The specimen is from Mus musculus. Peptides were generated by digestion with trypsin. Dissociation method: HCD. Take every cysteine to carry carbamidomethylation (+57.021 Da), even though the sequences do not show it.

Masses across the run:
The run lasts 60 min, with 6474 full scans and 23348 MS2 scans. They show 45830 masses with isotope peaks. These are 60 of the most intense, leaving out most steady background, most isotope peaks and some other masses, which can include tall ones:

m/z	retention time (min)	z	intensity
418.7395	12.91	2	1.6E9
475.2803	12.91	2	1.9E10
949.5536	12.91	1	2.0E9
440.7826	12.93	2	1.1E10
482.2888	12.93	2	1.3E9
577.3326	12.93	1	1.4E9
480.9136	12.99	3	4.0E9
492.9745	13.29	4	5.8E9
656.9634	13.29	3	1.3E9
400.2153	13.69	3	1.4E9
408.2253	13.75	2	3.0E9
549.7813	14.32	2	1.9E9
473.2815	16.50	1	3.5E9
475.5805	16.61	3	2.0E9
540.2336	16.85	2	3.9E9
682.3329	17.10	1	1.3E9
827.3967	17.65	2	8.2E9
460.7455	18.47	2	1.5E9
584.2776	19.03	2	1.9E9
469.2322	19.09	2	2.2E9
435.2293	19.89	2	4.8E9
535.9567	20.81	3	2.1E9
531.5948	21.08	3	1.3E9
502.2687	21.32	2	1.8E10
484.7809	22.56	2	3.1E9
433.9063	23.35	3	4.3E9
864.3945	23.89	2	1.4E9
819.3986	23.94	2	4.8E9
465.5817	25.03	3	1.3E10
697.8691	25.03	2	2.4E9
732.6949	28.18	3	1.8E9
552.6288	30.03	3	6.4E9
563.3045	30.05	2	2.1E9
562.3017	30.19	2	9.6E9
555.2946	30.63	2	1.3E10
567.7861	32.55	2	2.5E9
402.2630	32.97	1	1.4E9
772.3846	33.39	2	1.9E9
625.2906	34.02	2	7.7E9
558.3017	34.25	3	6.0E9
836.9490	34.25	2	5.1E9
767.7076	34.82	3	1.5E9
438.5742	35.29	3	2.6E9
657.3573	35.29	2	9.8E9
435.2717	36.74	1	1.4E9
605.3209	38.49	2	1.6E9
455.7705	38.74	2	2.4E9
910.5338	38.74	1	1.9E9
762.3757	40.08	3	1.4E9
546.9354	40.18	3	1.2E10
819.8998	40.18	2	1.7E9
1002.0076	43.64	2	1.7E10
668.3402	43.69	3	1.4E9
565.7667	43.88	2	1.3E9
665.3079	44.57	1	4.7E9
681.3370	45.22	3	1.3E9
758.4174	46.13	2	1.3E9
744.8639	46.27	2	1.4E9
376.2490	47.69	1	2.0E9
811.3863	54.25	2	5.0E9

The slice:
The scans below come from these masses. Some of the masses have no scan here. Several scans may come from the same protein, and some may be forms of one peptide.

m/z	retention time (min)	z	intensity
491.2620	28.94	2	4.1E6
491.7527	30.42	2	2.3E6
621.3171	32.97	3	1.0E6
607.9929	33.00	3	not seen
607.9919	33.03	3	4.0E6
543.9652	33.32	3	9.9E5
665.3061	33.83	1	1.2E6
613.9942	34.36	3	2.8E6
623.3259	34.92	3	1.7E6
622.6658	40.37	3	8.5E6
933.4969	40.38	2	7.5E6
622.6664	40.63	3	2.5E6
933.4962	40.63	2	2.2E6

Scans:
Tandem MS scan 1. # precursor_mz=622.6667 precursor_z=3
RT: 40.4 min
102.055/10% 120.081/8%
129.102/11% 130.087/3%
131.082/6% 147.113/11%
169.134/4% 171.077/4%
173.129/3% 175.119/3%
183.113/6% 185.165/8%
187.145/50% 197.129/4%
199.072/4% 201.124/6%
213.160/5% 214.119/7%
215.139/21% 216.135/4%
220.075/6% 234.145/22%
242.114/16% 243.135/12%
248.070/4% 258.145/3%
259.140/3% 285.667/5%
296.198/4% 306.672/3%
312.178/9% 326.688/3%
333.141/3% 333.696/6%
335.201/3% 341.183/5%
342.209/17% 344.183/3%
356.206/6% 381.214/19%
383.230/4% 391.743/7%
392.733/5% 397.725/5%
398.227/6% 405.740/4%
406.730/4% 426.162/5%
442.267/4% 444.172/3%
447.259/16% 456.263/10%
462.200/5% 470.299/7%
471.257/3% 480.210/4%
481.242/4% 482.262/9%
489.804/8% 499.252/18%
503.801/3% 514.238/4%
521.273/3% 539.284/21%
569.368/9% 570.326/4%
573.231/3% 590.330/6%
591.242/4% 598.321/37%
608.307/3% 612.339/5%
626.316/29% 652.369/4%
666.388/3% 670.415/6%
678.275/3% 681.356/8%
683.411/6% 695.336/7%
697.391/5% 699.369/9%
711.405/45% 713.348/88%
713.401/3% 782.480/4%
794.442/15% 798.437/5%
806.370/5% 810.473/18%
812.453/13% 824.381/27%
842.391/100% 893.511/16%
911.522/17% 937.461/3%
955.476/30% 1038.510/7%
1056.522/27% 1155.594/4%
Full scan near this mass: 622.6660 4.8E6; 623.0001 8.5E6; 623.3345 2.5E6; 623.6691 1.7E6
Top hit: [+26.0157]-SQKEVLVTIESSGTFSK, probability 0.80; or none of these, probability 0.20
Protein: Pregnancy zone protein (Pzp, Q61838), if the peptide is right
Peak identities:
- 102.055: imm(E)
- 120.081: imm(F)
- 129.102: y1-H2O+
- 130.087: y1-NH3+
- 147.113: y1+
- 173.129: int(VT-CO)
- 183.113: int(VT-H2O)
- 185.165: int(VL-CO)
- 187.145: int(TI-CO)
- 197.129: int(TI-H2O)
- 201.124: int(VT)
- 213.160: int(VL)
- 214.119: a2+
- 215.139: int(TI)
- 216.135: y2-H2O+
- 234.145: y2+
- 242.114: b2+
- 243.135: int(IE)
- 258.145: int(KE)
- 333.141: int(SSGT)
- 344.183: int(TIE)
- 356.206: b6++
- 381.214: y3+
- 405.740: b7++
- 447.259: b8-H2O++
- 456.263: b8++
- 470.299: int(KEVL)
- 471.257: a4+
- 481.242: b4-H2O+
- 482.262: y4+
- 499.252: b4+
- 503.801: b9-H2O++
- 521.273: y5-H2O+
- 539.284: y5+
- 570.326: a5+
- 598.321: b5+
- 608.307: y6-H2O+
- 626.316: y6+
- 683.411: a6+
- 695.336: y7-H2O+
- 711.405: b6+
- 713.348: y7+
- 782.480: a7+
- 810.473: b7+
- 824.381: y8-H2O+
- 842.391: y8+
- 893.511: b8-H2O+
- 911.522: b8+
- 937.461: y9-H2O+
- 955.476: y9+
- 1038.510: y10-H2O+
- 1056.522: y10+
- 1155.594: y11+

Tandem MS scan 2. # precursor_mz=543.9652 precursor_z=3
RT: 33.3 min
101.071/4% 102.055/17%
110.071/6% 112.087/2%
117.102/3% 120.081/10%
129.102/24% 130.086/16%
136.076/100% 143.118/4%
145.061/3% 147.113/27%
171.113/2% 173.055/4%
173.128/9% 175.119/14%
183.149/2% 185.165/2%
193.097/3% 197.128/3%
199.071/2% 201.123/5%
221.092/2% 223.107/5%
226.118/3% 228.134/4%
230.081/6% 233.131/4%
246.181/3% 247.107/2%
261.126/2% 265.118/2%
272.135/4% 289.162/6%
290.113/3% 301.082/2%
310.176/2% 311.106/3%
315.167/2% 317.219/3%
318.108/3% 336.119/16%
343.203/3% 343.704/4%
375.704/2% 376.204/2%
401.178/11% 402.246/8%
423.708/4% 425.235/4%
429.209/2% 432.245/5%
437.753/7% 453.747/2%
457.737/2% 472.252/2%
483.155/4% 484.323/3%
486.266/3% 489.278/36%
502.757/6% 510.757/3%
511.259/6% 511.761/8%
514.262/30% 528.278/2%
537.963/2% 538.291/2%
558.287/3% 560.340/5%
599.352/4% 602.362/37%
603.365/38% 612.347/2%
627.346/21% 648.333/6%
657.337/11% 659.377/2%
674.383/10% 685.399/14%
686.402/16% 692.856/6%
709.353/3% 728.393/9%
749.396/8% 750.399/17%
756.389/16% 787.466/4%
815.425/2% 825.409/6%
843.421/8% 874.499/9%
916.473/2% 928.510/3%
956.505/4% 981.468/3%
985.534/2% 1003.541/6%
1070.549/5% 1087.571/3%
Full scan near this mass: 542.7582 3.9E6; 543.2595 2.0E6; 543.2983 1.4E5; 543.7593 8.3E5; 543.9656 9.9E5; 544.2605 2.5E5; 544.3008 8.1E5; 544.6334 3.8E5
Top hit: RS[+27.9949]ELLESLNKDAVK, probability 0.70; or [+27.9949]-RSELLESLNKDAVK, probability 0.15; or none of these, probability 0.15
The fragments leave the site open.
Protein: Pregnancy zone protein (Pzp, Q61838)
Peak identities for the leading candidate:
- 102.055: imm(E)
- 112.087: imm(R-NH3)
- 129.102: y1-H2O+
- 130.086: y1-NH3+
- 147.113: y1+
- 246.181: y2+
- 272.135: b2+
- 315.167: int(SLN)
- 317.219: y3+
- 401.178: b3+
- 429.209: int(NKDA)
- 432.245: y4+
- 437.753: y8++
- 486.266: a4+
- 514.262: b4+
- 537.963: parent-H2O+++
- 538.291: parent-NH3+++
- 560.340: y5+
- 599.352: a5+
- 627.346: b5+
- 648.333: b11-H2O++
- 657.337: b11++
- 674.383: y6+
- 692.856: b12++
- 728.393: y13-H2O++
- 756.389: b6+
- 787.466: y7+
- 815.425: a7+
- 825.409: b7-H2O+
- 843.421: b7+
- 874.499: y8+
- 928.510: a8+
- 956.505: b8+
- 985.534: y9-H2O+
- 1003.541: y9+
- 1070.549: b9+

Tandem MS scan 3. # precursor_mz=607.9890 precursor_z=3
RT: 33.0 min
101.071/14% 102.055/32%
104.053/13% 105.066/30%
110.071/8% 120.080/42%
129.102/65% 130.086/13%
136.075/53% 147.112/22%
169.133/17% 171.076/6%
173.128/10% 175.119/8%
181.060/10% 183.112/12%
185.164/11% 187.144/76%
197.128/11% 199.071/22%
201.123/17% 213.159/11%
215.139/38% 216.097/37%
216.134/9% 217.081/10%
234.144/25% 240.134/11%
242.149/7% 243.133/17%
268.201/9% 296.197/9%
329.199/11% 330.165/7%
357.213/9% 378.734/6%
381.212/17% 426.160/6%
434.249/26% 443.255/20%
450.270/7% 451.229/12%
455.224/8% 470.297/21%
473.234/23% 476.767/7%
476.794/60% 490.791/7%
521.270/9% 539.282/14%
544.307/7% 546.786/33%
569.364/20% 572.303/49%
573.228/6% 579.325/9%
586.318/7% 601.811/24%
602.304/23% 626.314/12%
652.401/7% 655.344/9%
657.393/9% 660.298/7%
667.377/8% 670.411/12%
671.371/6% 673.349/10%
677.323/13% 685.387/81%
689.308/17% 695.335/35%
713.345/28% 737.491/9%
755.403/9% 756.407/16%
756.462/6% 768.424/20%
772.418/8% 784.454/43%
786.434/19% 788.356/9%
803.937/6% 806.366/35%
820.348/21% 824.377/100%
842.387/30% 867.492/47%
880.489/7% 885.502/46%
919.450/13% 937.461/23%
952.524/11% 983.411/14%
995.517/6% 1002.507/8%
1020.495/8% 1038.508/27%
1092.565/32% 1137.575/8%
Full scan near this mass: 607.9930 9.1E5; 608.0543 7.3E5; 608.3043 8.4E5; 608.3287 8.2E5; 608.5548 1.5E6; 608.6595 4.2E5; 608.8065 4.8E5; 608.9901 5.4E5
Top hit: SQKEVLVTIES[-18.0106]SGTFSK, probability 0.75; or SQKEVLVTIE[-18.0106]SSGTFSK, probability 0.10; or none of these, probability 0.15
The fragments leave the site open.
Protein: Pregnancy zone protein (Pzp, Q61838)
Peak identities for the leading candidate:
- 101.071: imm(Q)
- 102.055: imm(E)
- 120.080: imm(F)
- 129.102: y1-H2O+
- 130.086: y1-NH3+
- 147.112: y1+
- 173.128: int(VT-CO)
- 183.112: int(VT-H2O)
- 185.164: int(VL-CO)
- 187.144: int(TI-CO)
- 197.128: int(TI-H2O)
- 199.071: b2-NH3+
- 201.123: int(VT)
- 213.159: int(VL)
- 215.139: int(TI)
- 216.097: b2+
- 216.134: y2-H2O+
- 234.144: y2+
- 243.133: int(IE)
- 357.213: int(KEV)
- 381.212: y3+
- 434.249: b8-H2O++
- 443.255: b8++
- 455.224: b4-H2O+
- 470.297: int(KEVL)
- 473.234: b4+
- 490.791: b9-H2O++
- 521.270: y5-H2O+
- 539.282: y5+
- 544.307: a5+
- 572.303: b5+
- 626.314: y6+
- 657.393: a6+
- 667.377: b6-H2O+
- 677.323: y7-H2O+
- 685.387: b6+
- 695.335: y7+
- 756.462: a7+
- 784.454: b7+
- 803.937: y15++
- 806.366: y8-H2O+
- 824.377: y8+
- 867.492: b8-H2O+
- 885.502: b8+
- 919.450: y9-H2O+
- 937.461: y9+
- 1020.495: y10-H2O+
- 1038.508: y10+
- 1137.575: y11+

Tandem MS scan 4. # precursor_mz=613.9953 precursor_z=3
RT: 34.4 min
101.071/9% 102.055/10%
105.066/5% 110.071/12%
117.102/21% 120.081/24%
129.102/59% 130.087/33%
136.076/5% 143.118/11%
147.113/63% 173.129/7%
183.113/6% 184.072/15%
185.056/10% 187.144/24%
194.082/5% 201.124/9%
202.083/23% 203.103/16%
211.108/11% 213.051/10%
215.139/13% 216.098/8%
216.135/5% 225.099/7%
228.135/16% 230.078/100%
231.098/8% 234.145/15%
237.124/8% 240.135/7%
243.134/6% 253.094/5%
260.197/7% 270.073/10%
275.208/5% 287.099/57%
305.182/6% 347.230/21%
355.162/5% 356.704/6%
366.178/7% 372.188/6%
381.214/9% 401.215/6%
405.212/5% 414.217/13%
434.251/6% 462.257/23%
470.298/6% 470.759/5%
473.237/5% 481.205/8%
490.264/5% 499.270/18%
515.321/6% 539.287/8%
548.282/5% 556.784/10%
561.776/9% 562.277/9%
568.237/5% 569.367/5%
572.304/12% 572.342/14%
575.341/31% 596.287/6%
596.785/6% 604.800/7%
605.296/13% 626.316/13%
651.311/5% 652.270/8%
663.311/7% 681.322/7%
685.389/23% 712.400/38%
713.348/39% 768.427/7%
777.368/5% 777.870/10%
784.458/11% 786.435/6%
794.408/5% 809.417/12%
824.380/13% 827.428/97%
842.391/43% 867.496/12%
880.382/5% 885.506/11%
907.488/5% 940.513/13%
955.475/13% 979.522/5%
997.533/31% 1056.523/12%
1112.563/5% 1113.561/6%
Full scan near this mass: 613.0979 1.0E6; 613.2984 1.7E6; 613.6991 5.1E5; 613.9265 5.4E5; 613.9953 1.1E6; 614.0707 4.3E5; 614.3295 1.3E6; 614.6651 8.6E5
Top hit: SQKEVLVTIESSGTFSK, probability 0.99
Protein: Pregnancy zone protein (Pzp, Q61838)
Peak identities:
- 101.071: imm(Q)
- 102.055: imm(E)
- 120.081: imm(F)
- 129.102: y1-H2O+
- 130.087: y1-NH3+
- 147.113: y1+
- 216.098: b2+
- 216.135: y2-H2O+
- 234.145: y2+
- 237.124: b4++
- 381.214: y3+
- 434.251: b8-H2O++
- 470.298: int(KEVL)
- 473.237: b4+
- 539.287: y5+
- 572.304: b5+
- 626.316: y6+
- 685.389: b6+
- 713.348: y7+
- 784.458: b7+
- 824.380: y8-H2O+
- 842.391: y8+
- 867.496: b8-H2O+
- 885.506: b8+
- 955.475: y9+
- 1056.523: y10+

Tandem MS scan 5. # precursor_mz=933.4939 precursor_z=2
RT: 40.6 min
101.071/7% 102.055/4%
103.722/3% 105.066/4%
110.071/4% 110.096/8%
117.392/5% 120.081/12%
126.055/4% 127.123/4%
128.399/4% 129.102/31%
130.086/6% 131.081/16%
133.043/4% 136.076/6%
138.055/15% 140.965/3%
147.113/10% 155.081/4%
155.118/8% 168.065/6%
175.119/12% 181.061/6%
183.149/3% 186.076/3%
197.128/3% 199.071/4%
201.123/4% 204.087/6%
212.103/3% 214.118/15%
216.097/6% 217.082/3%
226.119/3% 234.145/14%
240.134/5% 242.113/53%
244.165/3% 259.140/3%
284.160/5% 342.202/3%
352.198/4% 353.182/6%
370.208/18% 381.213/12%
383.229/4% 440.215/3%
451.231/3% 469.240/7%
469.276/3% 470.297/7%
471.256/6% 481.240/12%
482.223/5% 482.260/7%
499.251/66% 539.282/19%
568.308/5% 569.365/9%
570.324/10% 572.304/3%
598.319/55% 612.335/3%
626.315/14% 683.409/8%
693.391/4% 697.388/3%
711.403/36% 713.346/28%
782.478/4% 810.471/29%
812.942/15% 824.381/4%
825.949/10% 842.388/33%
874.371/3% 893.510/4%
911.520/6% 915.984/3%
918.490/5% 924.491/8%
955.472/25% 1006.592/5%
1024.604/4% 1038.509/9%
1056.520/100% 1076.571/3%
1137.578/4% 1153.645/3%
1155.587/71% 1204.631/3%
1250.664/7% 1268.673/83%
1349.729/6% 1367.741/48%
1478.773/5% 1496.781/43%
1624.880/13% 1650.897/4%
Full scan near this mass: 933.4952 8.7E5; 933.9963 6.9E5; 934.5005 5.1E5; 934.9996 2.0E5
Relative to scan 4, this peptide measures about 26.01 Da heavier. The peaks in common include scan 4's y2+, y3+, y5+, y6+, y7+, y8+, y9+ and y10+. Shifted by that mass: scan 4's b2+ to 242.113, b4+ to 499.251, b5+ to 598.319, b6+ to 711.403, b7+ to 810.471.
Top hit: [+26.0157]-SQKEVLVTIESSGTFSK, probability 0.85; or none of these, probability 0.15
Protein: Pregnancy zone protein (Pzp, Q61838)
Peak identities:
- 101.071: imm(Q)
- 102.055: imm(E)
- 120.081: imm(F)
- 129.102: y1-H2O+
- 130.086: y1-NH3+
- 147.113: y1+
- 199.071: int(ES-H2O)
- 201.123: int(VT)
- 214.118: a2+
- 217.082: int(ES)
- 234.145: y2+
- 242.113: b2+
- 342.202: int(EVL)
- 352.198: b3-H2O+
- 353.182: b3-NH3+
- 370.208: b3+
- 381.213: y3+
- 470.297: int(KEVL)
- 471.256: a4+
- 481.240: b4-H2O+
- 482.223: b4-NH3+
- 482.260: y4+
- 499.251: b4+
- 539.282: y5+
- 570.324: a5+
- 598.319: b5+
- 612.335: b11-NH3++
- 626.315: y6+
- 683.409: a6+
- 693.391: b6-H2O+
- 711.403: b6+
- 713.346: y7+
- 782.478: a7+
- 810.471: b7+
- 812.942: y15++
- 824.381: y8-H2O+
- 842.388: y8+
- 893.510: b8-H2O+
- 911.520: b8+
- 924.491: parent-H2O++
- 955.472: y9+
- 1006.592: b9-H2O+
- 1024.604: b9+
- 1038.509: y10-H2O+
- 1056.520: y10+
- 1137.578: y11-H2O+
- 1153.645: b10+
- 1155.587: y11+
- 1250.664: y12-H2O+
- 1268.673: y12+
- 1349.729: y13-H2O+
- 1367.741: y13+
- 1478.773: y14-H2O+
- 1496.781: y14+
- 1624.880: y15+

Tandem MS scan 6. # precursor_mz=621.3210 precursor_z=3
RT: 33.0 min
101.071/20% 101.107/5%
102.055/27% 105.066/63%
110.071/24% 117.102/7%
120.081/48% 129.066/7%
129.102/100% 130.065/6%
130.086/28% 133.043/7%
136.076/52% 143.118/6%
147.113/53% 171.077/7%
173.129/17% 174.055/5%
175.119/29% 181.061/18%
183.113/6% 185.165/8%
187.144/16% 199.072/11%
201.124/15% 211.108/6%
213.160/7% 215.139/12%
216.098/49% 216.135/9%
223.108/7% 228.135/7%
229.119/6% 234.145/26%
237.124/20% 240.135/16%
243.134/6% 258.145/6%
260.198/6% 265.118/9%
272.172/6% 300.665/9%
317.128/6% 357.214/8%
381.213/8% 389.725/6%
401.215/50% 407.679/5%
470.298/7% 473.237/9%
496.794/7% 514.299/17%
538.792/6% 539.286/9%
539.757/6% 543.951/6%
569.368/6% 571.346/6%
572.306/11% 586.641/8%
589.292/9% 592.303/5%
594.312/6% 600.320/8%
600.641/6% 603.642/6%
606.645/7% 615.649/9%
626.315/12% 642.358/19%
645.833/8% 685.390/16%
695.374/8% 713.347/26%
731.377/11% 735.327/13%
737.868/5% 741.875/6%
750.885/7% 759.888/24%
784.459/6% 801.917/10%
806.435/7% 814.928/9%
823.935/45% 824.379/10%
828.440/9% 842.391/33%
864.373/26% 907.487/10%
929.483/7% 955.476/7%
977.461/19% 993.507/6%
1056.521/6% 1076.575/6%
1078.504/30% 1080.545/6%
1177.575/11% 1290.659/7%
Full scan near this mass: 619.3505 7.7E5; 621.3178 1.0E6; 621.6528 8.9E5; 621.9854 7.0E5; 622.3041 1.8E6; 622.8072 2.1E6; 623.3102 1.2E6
Against scan 4, the neutral mass is about 21.98 Da heavier. Recurring here: scan 4's b6+, b7+, y1+, y2+, y3+, y5+, y6+ and y7+. Shifted by that mass: that scan's y8+ to 864.373, y9+ to 977.461, y10+ to 1078.504.
Top hit: SQKEVLVTIESSGTFSK + a sodium ion in place of a proton (+21.982 Da) (site open), probability 0.90
Protein: Pregnancy zone protein (Pzp, Q61838)
Peak identities:
- 101.071: imm(Q)
- 101.107: imm(K)
- 102.055: imm(E)
- 120.081: imm(F)
- 129.102: y1-H2O+
- 130.086: y1-NH3+
- 147.113: y1+
- 199.072: b2-NH3+
- 216.098: b2+
- 216.135: y2-H2O+
- 234.145: y2+
- 237.124: b4++
- 357.214: int(KEV)
- 381.213: y3+
- 470.298: int(KEVL)
- 473.237: b4+
- 539.286: y5+
- 539.757: y10++
- 572.306: b5+
- 589.292: y11++
- 615.649: parent-NH3+++
- 626.315: y6+
- 645.833: y12++
- 685.390: b6+
- 695.374: y13++
- 713.347: y7+
- 750.885: y14-H2O++
- 759.888: y14++
- 784.459: b7+
- 814.928: y15-H2O++
- 823.935: y15++
- 864.373: y8+
- 977.461: y9+
- 1078.504: y10+
- 1177.575: y11+
- 1290.659: y12+

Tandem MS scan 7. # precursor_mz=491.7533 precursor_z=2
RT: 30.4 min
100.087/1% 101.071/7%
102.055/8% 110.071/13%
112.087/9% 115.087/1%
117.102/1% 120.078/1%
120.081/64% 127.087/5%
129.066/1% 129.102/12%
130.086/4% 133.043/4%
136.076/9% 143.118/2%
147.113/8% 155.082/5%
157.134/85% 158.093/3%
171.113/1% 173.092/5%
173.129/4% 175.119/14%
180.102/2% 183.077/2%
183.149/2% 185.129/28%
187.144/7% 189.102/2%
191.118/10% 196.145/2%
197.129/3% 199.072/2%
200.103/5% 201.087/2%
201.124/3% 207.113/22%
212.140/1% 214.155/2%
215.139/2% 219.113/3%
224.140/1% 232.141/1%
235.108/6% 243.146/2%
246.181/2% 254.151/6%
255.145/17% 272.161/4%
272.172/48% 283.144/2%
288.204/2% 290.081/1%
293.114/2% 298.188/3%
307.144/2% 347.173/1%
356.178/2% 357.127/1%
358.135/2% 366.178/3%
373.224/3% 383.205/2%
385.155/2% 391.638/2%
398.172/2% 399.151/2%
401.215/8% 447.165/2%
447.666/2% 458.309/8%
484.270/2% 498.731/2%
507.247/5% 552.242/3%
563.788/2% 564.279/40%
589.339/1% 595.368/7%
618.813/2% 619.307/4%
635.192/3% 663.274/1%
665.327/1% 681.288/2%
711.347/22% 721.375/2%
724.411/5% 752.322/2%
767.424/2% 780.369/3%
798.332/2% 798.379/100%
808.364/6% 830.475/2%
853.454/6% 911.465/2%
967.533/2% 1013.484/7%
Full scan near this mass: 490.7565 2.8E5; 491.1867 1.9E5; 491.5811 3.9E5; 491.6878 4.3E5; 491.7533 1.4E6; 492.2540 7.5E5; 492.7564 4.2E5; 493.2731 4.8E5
Top hit: ALSFYQ[+0.9840]PR, probability 0.99
Protein: Pregnancy zone protein (Pzp, Q61838)
Peak identities:
- 112.087: imm(R-NH3)
- 120.081: imm(F)
- 136.076: imm(Y)
- 157.134: a2+
- 158.093: y1-NH3+
- 173.129: int(LS-CO)
- 175.119: y1+
- 185.129: b2+
- 201.124: int(LS)
- 207.113: int(SF-CO)
- 235.108: int(SF)
- 254.151: b3-H2O+
- 255.145: y2-NH3+
- 272.161: b3+
- 272.172: y2+
- 293.114: int(YQ[+0.9840])
- 356.178: y5++
- 383.205: y3-H2O+
- 398.172: int(SFY)
- 401.215: y3+
- 564.279: y4+
- 780.369: y6-H2O+
- 798.379: y6+
- 911.465: y7+

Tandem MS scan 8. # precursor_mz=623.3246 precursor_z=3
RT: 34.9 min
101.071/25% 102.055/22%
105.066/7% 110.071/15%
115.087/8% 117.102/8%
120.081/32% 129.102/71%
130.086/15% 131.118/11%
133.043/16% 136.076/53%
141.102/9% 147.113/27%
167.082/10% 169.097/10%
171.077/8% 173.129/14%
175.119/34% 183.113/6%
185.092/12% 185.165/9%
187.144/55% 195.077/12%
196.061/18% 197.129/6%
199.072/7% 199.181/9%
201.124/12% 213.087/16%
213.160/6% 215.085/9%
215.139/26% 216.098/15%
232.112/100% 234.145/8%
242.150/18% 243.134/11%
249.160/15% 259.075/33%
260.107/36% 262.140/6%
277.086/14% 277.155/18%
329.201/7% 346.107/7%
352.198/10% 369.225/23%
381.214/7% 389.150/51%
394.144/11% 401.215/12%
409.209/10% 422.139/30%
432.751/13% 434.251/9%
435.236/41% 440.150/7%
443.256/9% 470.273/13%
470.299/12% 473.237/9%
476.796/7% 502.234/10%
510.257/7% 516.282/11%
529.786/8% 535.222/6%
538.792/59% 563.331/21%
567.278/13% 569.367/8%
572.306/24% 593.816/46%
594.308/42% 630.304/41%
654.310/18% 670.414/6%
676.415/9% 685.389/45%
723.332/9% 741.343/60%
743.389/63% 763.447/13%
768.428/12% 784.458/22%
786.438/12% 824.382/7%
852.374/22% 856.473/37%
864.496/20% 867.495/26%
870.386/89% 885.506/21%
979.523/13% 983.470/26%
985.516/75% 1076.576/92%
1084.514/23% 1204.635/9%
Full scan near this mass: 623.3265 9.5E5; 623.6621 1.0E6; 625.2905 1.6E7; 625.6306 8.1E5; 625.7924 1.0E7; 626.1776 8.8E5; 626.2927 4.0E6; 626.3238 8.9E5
Relative to scan 4, this peptide measures about 27.99 Da heavier. Recurring here: scan 4's b2+, b4+, b5+, b6+, b7+, b8+ and y1+. Moved by the same mass: scan 4's y2+ to 262.140, y3+ to 409.209, y5+ to 567.278, y6+ to 654.310, y7+ to 741.343.
Top hit: SQKEVLVTIESSGTFS[+27.9949]K, probability 0.65; or SQKEVLVTIESSGT[+27.9949]FSK, probability 0.25
The fragments leave the site open.
Protein: Pregnancy zone protein (Pzp, Q61838)
Peak identities for the leading candidate:
- 101.071: imm(Q)
- 102.055: imm(E)
- 120.081: imm(F)
- 129.102: y1-H2O+
- 130.086: y1-NH3+
- 147.113: y1+
- 199.072: b2-NH3+
- 216.098: b2+
- 262.140: y2+
- 409.209: y3+
- 434.251: b8-H2O++
- 443.256: b8++
- 470.299: int(KEVL)
- 473.237: b4+
- 510.257: y4+
- 567.278: y5+
- 572.306: b5+
- 654.310: y6+
- 685.389: b6+
- 723.332: y7-H2O+
- 741.343: y7+
- 784.458: b7+
- 852.374: y8-H2O+
- 867.495: b8-H2O+
- 870.386: y8+
- 885.506: b8+
- 983.470: y9+
- 1084.514: y10+

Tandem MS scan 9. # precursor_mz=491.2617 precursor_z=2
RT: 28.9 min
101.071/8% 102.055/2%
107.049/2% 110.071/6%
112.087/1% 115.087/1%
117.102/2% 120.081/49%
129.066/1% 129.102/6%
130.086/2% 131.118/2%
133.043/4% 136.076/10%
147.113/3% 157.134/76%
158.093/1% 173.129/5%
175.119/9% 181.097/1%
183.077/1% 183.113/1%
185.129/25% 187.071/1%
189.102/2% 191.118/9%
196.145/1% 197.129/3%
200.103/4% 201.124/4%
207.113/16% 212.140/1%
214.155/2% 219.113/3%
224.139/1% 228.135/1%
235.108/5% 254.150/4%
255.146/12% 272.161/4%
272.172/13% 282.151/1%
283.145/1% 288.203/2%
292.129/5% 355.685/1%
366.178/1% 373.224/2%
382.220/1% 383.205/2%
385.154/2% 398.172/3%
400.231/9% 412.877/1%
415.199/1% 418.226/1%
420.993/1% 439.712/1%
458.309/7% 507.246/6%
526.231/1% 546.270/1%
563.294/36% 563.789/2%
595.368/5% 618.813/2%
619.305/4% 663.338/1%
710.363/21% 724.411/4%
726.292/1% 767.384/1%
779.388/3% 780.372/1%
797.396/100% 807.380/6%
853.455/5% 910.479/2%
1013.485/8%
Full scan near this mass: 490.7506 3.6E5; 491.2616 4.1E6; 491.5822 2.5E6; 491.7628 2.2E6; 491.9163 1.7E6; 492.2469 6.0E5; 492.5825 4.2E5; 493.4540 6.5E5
Relative to scan 7, the neutral mass is about 0.98 Da lighter. Shared peaks include that scan's b2+, b3+, y1+ and y2+. Moved by the same mass, divided by the ion's charge: scan 7's y3+ to 400.231, y4+ to 563.294, y5++ to 355.685, y6+ to 797.396, y7+ to 910.479.
Top hit: ALSFYQPR, probability 0.99
Protein: Pregnancy zone protein (Pzp, Q61838)
Peak identities:
- 101.071: imm(Q)
- 112.087: imm(R-NH3)
- 120.081: imm(F)
- 136.076: imm(Y)
- 157.134: a2+
- 158.093: y1-NH3+
- 173.129: int(LS-CO)
- 175.119: y1+
- 183.113: int(LS-H2O)
- 185.129: b2+
- 201.124: int(LS)
- 207.113: int(SF-CO)
- 235.108: int(SF)
- 254.150: b3-H2O+
- 255.146: y2-NH3+
- 272.161: b3+
- 272.172: y2+
- 282.151: y4++
- 292.129: int(YQ)
- 355.685: y5++
- 382.220: y3-H2O+
- 383.205: y3-NH3+
- 398.172: int(SFY)
- 400.231: y3+
- 526.231: int(SFYQ)
- 546.270: y4-NH3+
- 563.294: y4+
- 779.388: y6-H2O+
- 780.372: y6-NH3+
- 797.396: y6+
- 910.479: y7+

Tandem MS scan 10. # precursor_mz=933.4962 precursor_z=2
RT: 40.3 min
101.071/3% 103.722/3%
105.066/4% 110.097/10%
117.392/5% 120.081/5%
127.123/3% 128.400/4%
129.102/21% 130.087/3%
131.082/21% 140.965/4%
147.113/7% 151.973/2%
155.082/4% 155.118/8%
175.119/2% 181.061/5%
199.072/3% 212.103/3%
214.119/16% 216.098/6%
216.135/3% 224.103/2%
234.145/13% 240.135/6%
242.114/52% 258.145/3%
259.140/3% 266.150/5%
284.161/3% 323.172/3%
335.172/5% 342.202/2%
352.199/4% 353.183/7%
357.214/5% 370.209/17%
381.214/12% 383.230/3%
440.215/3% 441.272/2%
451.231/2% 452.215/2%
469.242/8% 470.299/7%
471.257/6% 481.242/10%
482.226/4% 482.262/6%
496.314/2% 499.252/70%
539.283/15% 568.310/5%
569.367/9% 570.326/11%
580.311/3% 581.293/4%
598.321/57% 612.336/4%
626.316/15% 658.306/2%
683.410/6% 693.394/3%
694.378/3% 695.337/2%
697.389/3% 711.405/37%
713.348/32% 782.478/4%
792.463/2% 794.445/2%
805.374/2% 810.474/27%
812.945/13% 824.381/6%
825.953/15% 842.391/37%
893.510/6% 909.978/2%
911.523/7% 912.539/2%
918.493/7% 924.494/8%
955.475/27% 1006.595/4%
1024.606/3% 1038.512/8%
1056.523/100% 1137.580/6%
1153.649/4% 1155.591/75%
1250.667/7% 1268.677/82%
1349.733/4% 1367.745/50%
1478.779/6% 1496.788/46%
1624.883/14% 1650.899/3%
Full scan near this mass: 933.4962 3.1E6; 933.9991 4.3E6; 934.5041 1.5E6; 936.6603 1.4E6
Same precursor as scan 5 and at about the same time. Shared peaks include that scan's y9+, y10+, y11+, y12+, y13+, y14+, y15+ and y15++.
Top hit: [+26.0157]-SQKEVLVTIESSGTFSK, probability 0.85; or none of these, probability 0.15
Protein: Pregnancy zone protein (Pzp, Q61838)
Peak identities:
- 101.071: imm(Q)
- 120.081: imm(F)
- 129.102: y1-H2O+
- 130.087: y1-NH3+
- 147.113: y1+
- 214.119: a2+
- 216.135: y2-H2O+
- 224.103: b2-H2O+
- 234.145: y2+
- 240.135: int(KE-H2O)
- 242.114: b2+
- 258.145: int(KE)
- 342.202: int(EVL)
- 352.199: b3-H2O+
- 353.183: b3-NH3+
- 357.214: int(KEV)
- 370.209: b3+
- 381.214: y3+
- 441.272: int(EVLV)
- 470.299: int(KEVL)
- 471.257: a4+
- 481.242: b4-H2O+
- 482.226: b4-NH3+
- 482.262: y4+
- 499.252: b4+
- 539.283: y5+
- 570.326: a5+
- 580.311: b5-H2O+
- 581.293: b5-NH3+
- 598.321: b5+
- 612.336: b11-NH3++
- 626.316: y6+
- 683.410: a6+
- 693.394: b6-H2O+
- 694.378: b6-NH3+
- 695.337: y7-H2O+
- 711.405: b6+
- 713.348: y7+
- 782.478: a7+
- 792.463: b7-H2O+
- 810.474: b7+
- 812.945: y15++
- 824.381: y8-H2O+
- 842.391: y8+
- 893.510: b8-H2O+
- 911.523: b8+
- 924.494: parent-H2O++
- 955.475: y9+
- 1006.595: b9-H2O+
- 1024.606: b9+
- 1038.512: y10-H2O+
- 1056.523: y10+
- 1137.580: y11-H2O+
- 1153.649: b10+
- 1155.591: y11+
- 1250.667: y12-H2O+
- 1268.677: y12+
- 1349.733: y13-H2O+
- 1367.745: y13+
- 1478.779: y14-H2O+
- 1496.788: y14+
- 1624.883: y15+

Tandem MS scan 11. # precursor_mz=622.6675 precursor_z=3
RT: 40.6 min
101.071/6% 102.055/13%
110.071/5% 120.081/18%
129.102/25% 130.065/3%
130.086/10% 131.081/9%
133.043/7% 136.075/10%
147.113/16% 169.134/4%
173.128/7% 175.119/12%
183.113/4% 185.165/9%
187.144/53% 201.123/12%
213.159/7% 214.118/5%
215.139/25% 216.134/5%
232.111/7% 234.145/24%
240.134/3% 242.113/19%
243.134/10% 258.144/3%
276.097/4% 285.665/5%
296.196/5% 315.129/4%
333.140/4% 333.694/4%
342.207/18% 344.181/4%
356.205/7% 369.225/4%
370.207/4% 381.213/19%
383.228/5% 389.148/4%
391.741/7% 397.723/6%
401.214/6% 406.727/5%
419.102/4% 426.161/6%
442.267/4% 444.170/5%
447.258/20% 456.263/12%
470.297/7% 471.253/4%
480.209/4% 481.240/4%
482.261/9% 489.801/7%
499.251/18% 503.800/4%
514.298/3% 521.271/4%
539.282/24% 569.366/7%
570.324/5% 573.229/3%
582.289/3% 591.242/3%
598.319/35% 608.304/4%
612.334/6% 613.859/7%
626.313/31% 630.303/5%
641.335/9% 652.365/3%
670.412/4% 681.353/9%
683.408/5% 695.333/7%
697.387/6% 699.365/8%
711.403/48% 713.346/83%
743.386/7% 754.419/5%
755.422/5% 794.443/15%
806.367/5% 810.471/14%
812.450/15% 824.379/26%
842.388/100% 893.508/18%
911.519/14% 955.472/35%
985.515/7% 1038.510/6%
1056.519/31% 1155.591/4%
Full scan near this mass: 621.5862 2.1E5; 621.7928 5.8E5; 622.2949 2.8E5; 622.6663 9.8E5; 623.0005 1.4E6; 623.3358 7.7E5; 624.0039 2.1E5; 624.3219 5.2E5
The same neutral mass as scan 10, at another charge and at about the same time. Shared peaks include that scan's y4+, y5+, y6+, y7+, y8+, y9+, y10+ and y11+.
Top hit: [+26.0157]-SQKEVLVTIESSGTFSK, probability 0.85; or none of these, probability 0.15
Protein: Pregnancy zone protein (Pzp, Q61838)
Peak identities:
- 101.071: imm(Q)
- 102.055: imm(E)
- 120.081: imm(F)
- 129.102: y1-H2O+
- 130.086: y1-NH3+
- 147.113: y1+
- 173.128: int(VT-CO)
- 183.113: int(VT-H2O)
- 185.165: int(VL-CO)
- 187.144: int(TI-CO)
- 201.123: int(VT)
- 213.159: int(VL)
- 214.118: a2+
- 215.139: int(TI)
- 216.134: y2-H2O+
- 234.145: y2+
- 240.134: int(KE-H2O)
- 242.113: b2+
- 243.134: int(IE)
- 258.144: int(KE)
- 333.140: int(SSGT)
- 344.181: int(TIE)
- 356.205: b6++
- 370.207: b3+
- 381.213: y3+
- 447.258: b8-H2O++
- 456.263: b8++
- 470.297: int(KEVL)
- 471.253: a4+
- 481.240: b4-H2O+
- 482.261: y4+
- 499.251: b4+
- 503.800: b9-H2O++
- 521.271: y5-H2O+
- 539.282: y5+
- 570.324: a5+
- 598.319: b5+
- 608.304: y6-H2O+
- 612.334: b11-NH3++
- 626.313: y6+
- 683.408: a6+
- 695.333: y7-H2O+
- 711.403: b6+
- 713.346: y7+
- 743.386: b14++
- 810.471: b7+
- 824.379: y8-H2O+
- 842.388: y8+
- 893.508: b8-H2O+
- 911.519: b8+
- 955.472: y9+
- 1038.510: y10-H2O+
- 1056.519: y10+
- 1155.591: y11+

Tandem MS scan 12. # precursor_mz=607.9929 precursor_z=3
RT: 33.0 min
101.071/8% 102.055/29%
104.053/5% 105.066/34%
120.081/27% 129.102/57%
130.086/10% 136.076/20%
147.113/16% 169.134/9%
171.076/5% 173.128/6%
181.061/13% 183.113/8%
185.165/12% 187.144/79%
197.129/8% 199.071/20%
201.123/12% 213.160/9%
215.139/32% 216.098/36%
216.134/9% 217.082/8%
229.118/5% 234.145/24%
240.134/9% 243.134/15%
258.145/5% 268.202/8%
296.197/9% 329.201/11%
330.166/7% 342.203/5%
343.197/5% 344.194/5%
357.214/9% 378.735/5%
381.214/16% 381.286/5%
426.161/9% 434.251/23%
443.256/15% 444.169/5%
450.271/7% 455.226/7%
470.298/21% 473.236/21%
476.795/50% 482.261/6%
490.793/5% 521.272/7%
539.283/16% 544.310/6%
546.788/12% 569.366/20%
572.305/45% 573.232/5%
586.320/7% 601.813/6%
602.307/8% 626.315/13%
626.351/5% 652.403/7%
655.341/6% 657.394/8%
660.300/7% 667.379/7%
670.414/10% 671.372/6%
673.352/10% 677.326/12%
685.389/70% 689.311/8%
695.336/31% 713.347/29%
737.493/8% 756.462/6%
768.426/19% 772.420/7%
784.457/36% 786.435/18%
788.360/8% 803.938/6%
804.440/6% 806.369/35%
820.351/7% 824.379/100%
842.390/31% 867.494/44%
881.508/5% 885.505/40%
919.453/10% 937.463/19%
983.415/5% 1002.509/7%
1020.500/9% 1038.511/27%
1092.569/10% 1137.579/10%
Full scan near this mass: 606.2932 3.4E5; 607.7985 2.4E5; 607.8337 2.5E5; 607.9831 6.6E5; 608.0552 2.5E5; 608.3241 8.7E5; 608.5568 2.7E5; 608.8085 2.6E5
Top hit: no peptide assigned

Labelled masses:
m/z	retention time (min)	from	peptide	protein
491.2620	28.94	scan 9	ALSFYQPR	Pzp
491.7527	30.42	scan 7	ALSFYQ[+0.9840]PR	Pzp
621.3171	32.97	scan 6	SQKEVLVTIESSGTFSK + a sodium ion in place of a proton (+21.982 Da) (site open)	Pzp
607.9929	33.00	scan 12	unassigned	-
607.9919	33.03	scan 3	SQKEVLVTIES[-18.0106]SGTFSK (site uncertain)	Pzp
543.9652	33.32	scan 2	RS[+27.9949]ELLESLNKDAVK (site uncertain)	Pzp
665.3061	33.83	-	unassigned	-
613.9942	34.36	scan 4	SQKEVLVTIESSGTFSK	Pzp
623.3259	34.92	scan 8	SQKEVLVTIESSGTFS[+27.9949]K (site uncertain)	Pzp
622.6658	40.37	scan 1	[+26.0157]-SQKEVLVTIESSGTFSK (uncertain)	Pzp, if the peptide is right
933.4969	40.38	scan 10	[+26.0157]-SQKEVLVTIESSGTFSK	Pzp
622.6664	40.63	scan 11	[+26.0157]-SQKEVLVTIESSGTFSK	Pzp
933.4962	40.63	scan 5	[+26.0157]-SQKEVLVTIESSGTFSK	Pzp

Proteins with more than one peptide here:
- Scans 2, 3, 4, 5, 6, 7, 8, 9, 10 and 11: 3 peptides of Pregnancy zone protein (Pzp, Q61838). These scans cover residues 1175-1188, 1206-1213 and 1290-1306 of its 1495 residues. Scan 1 may belong here too.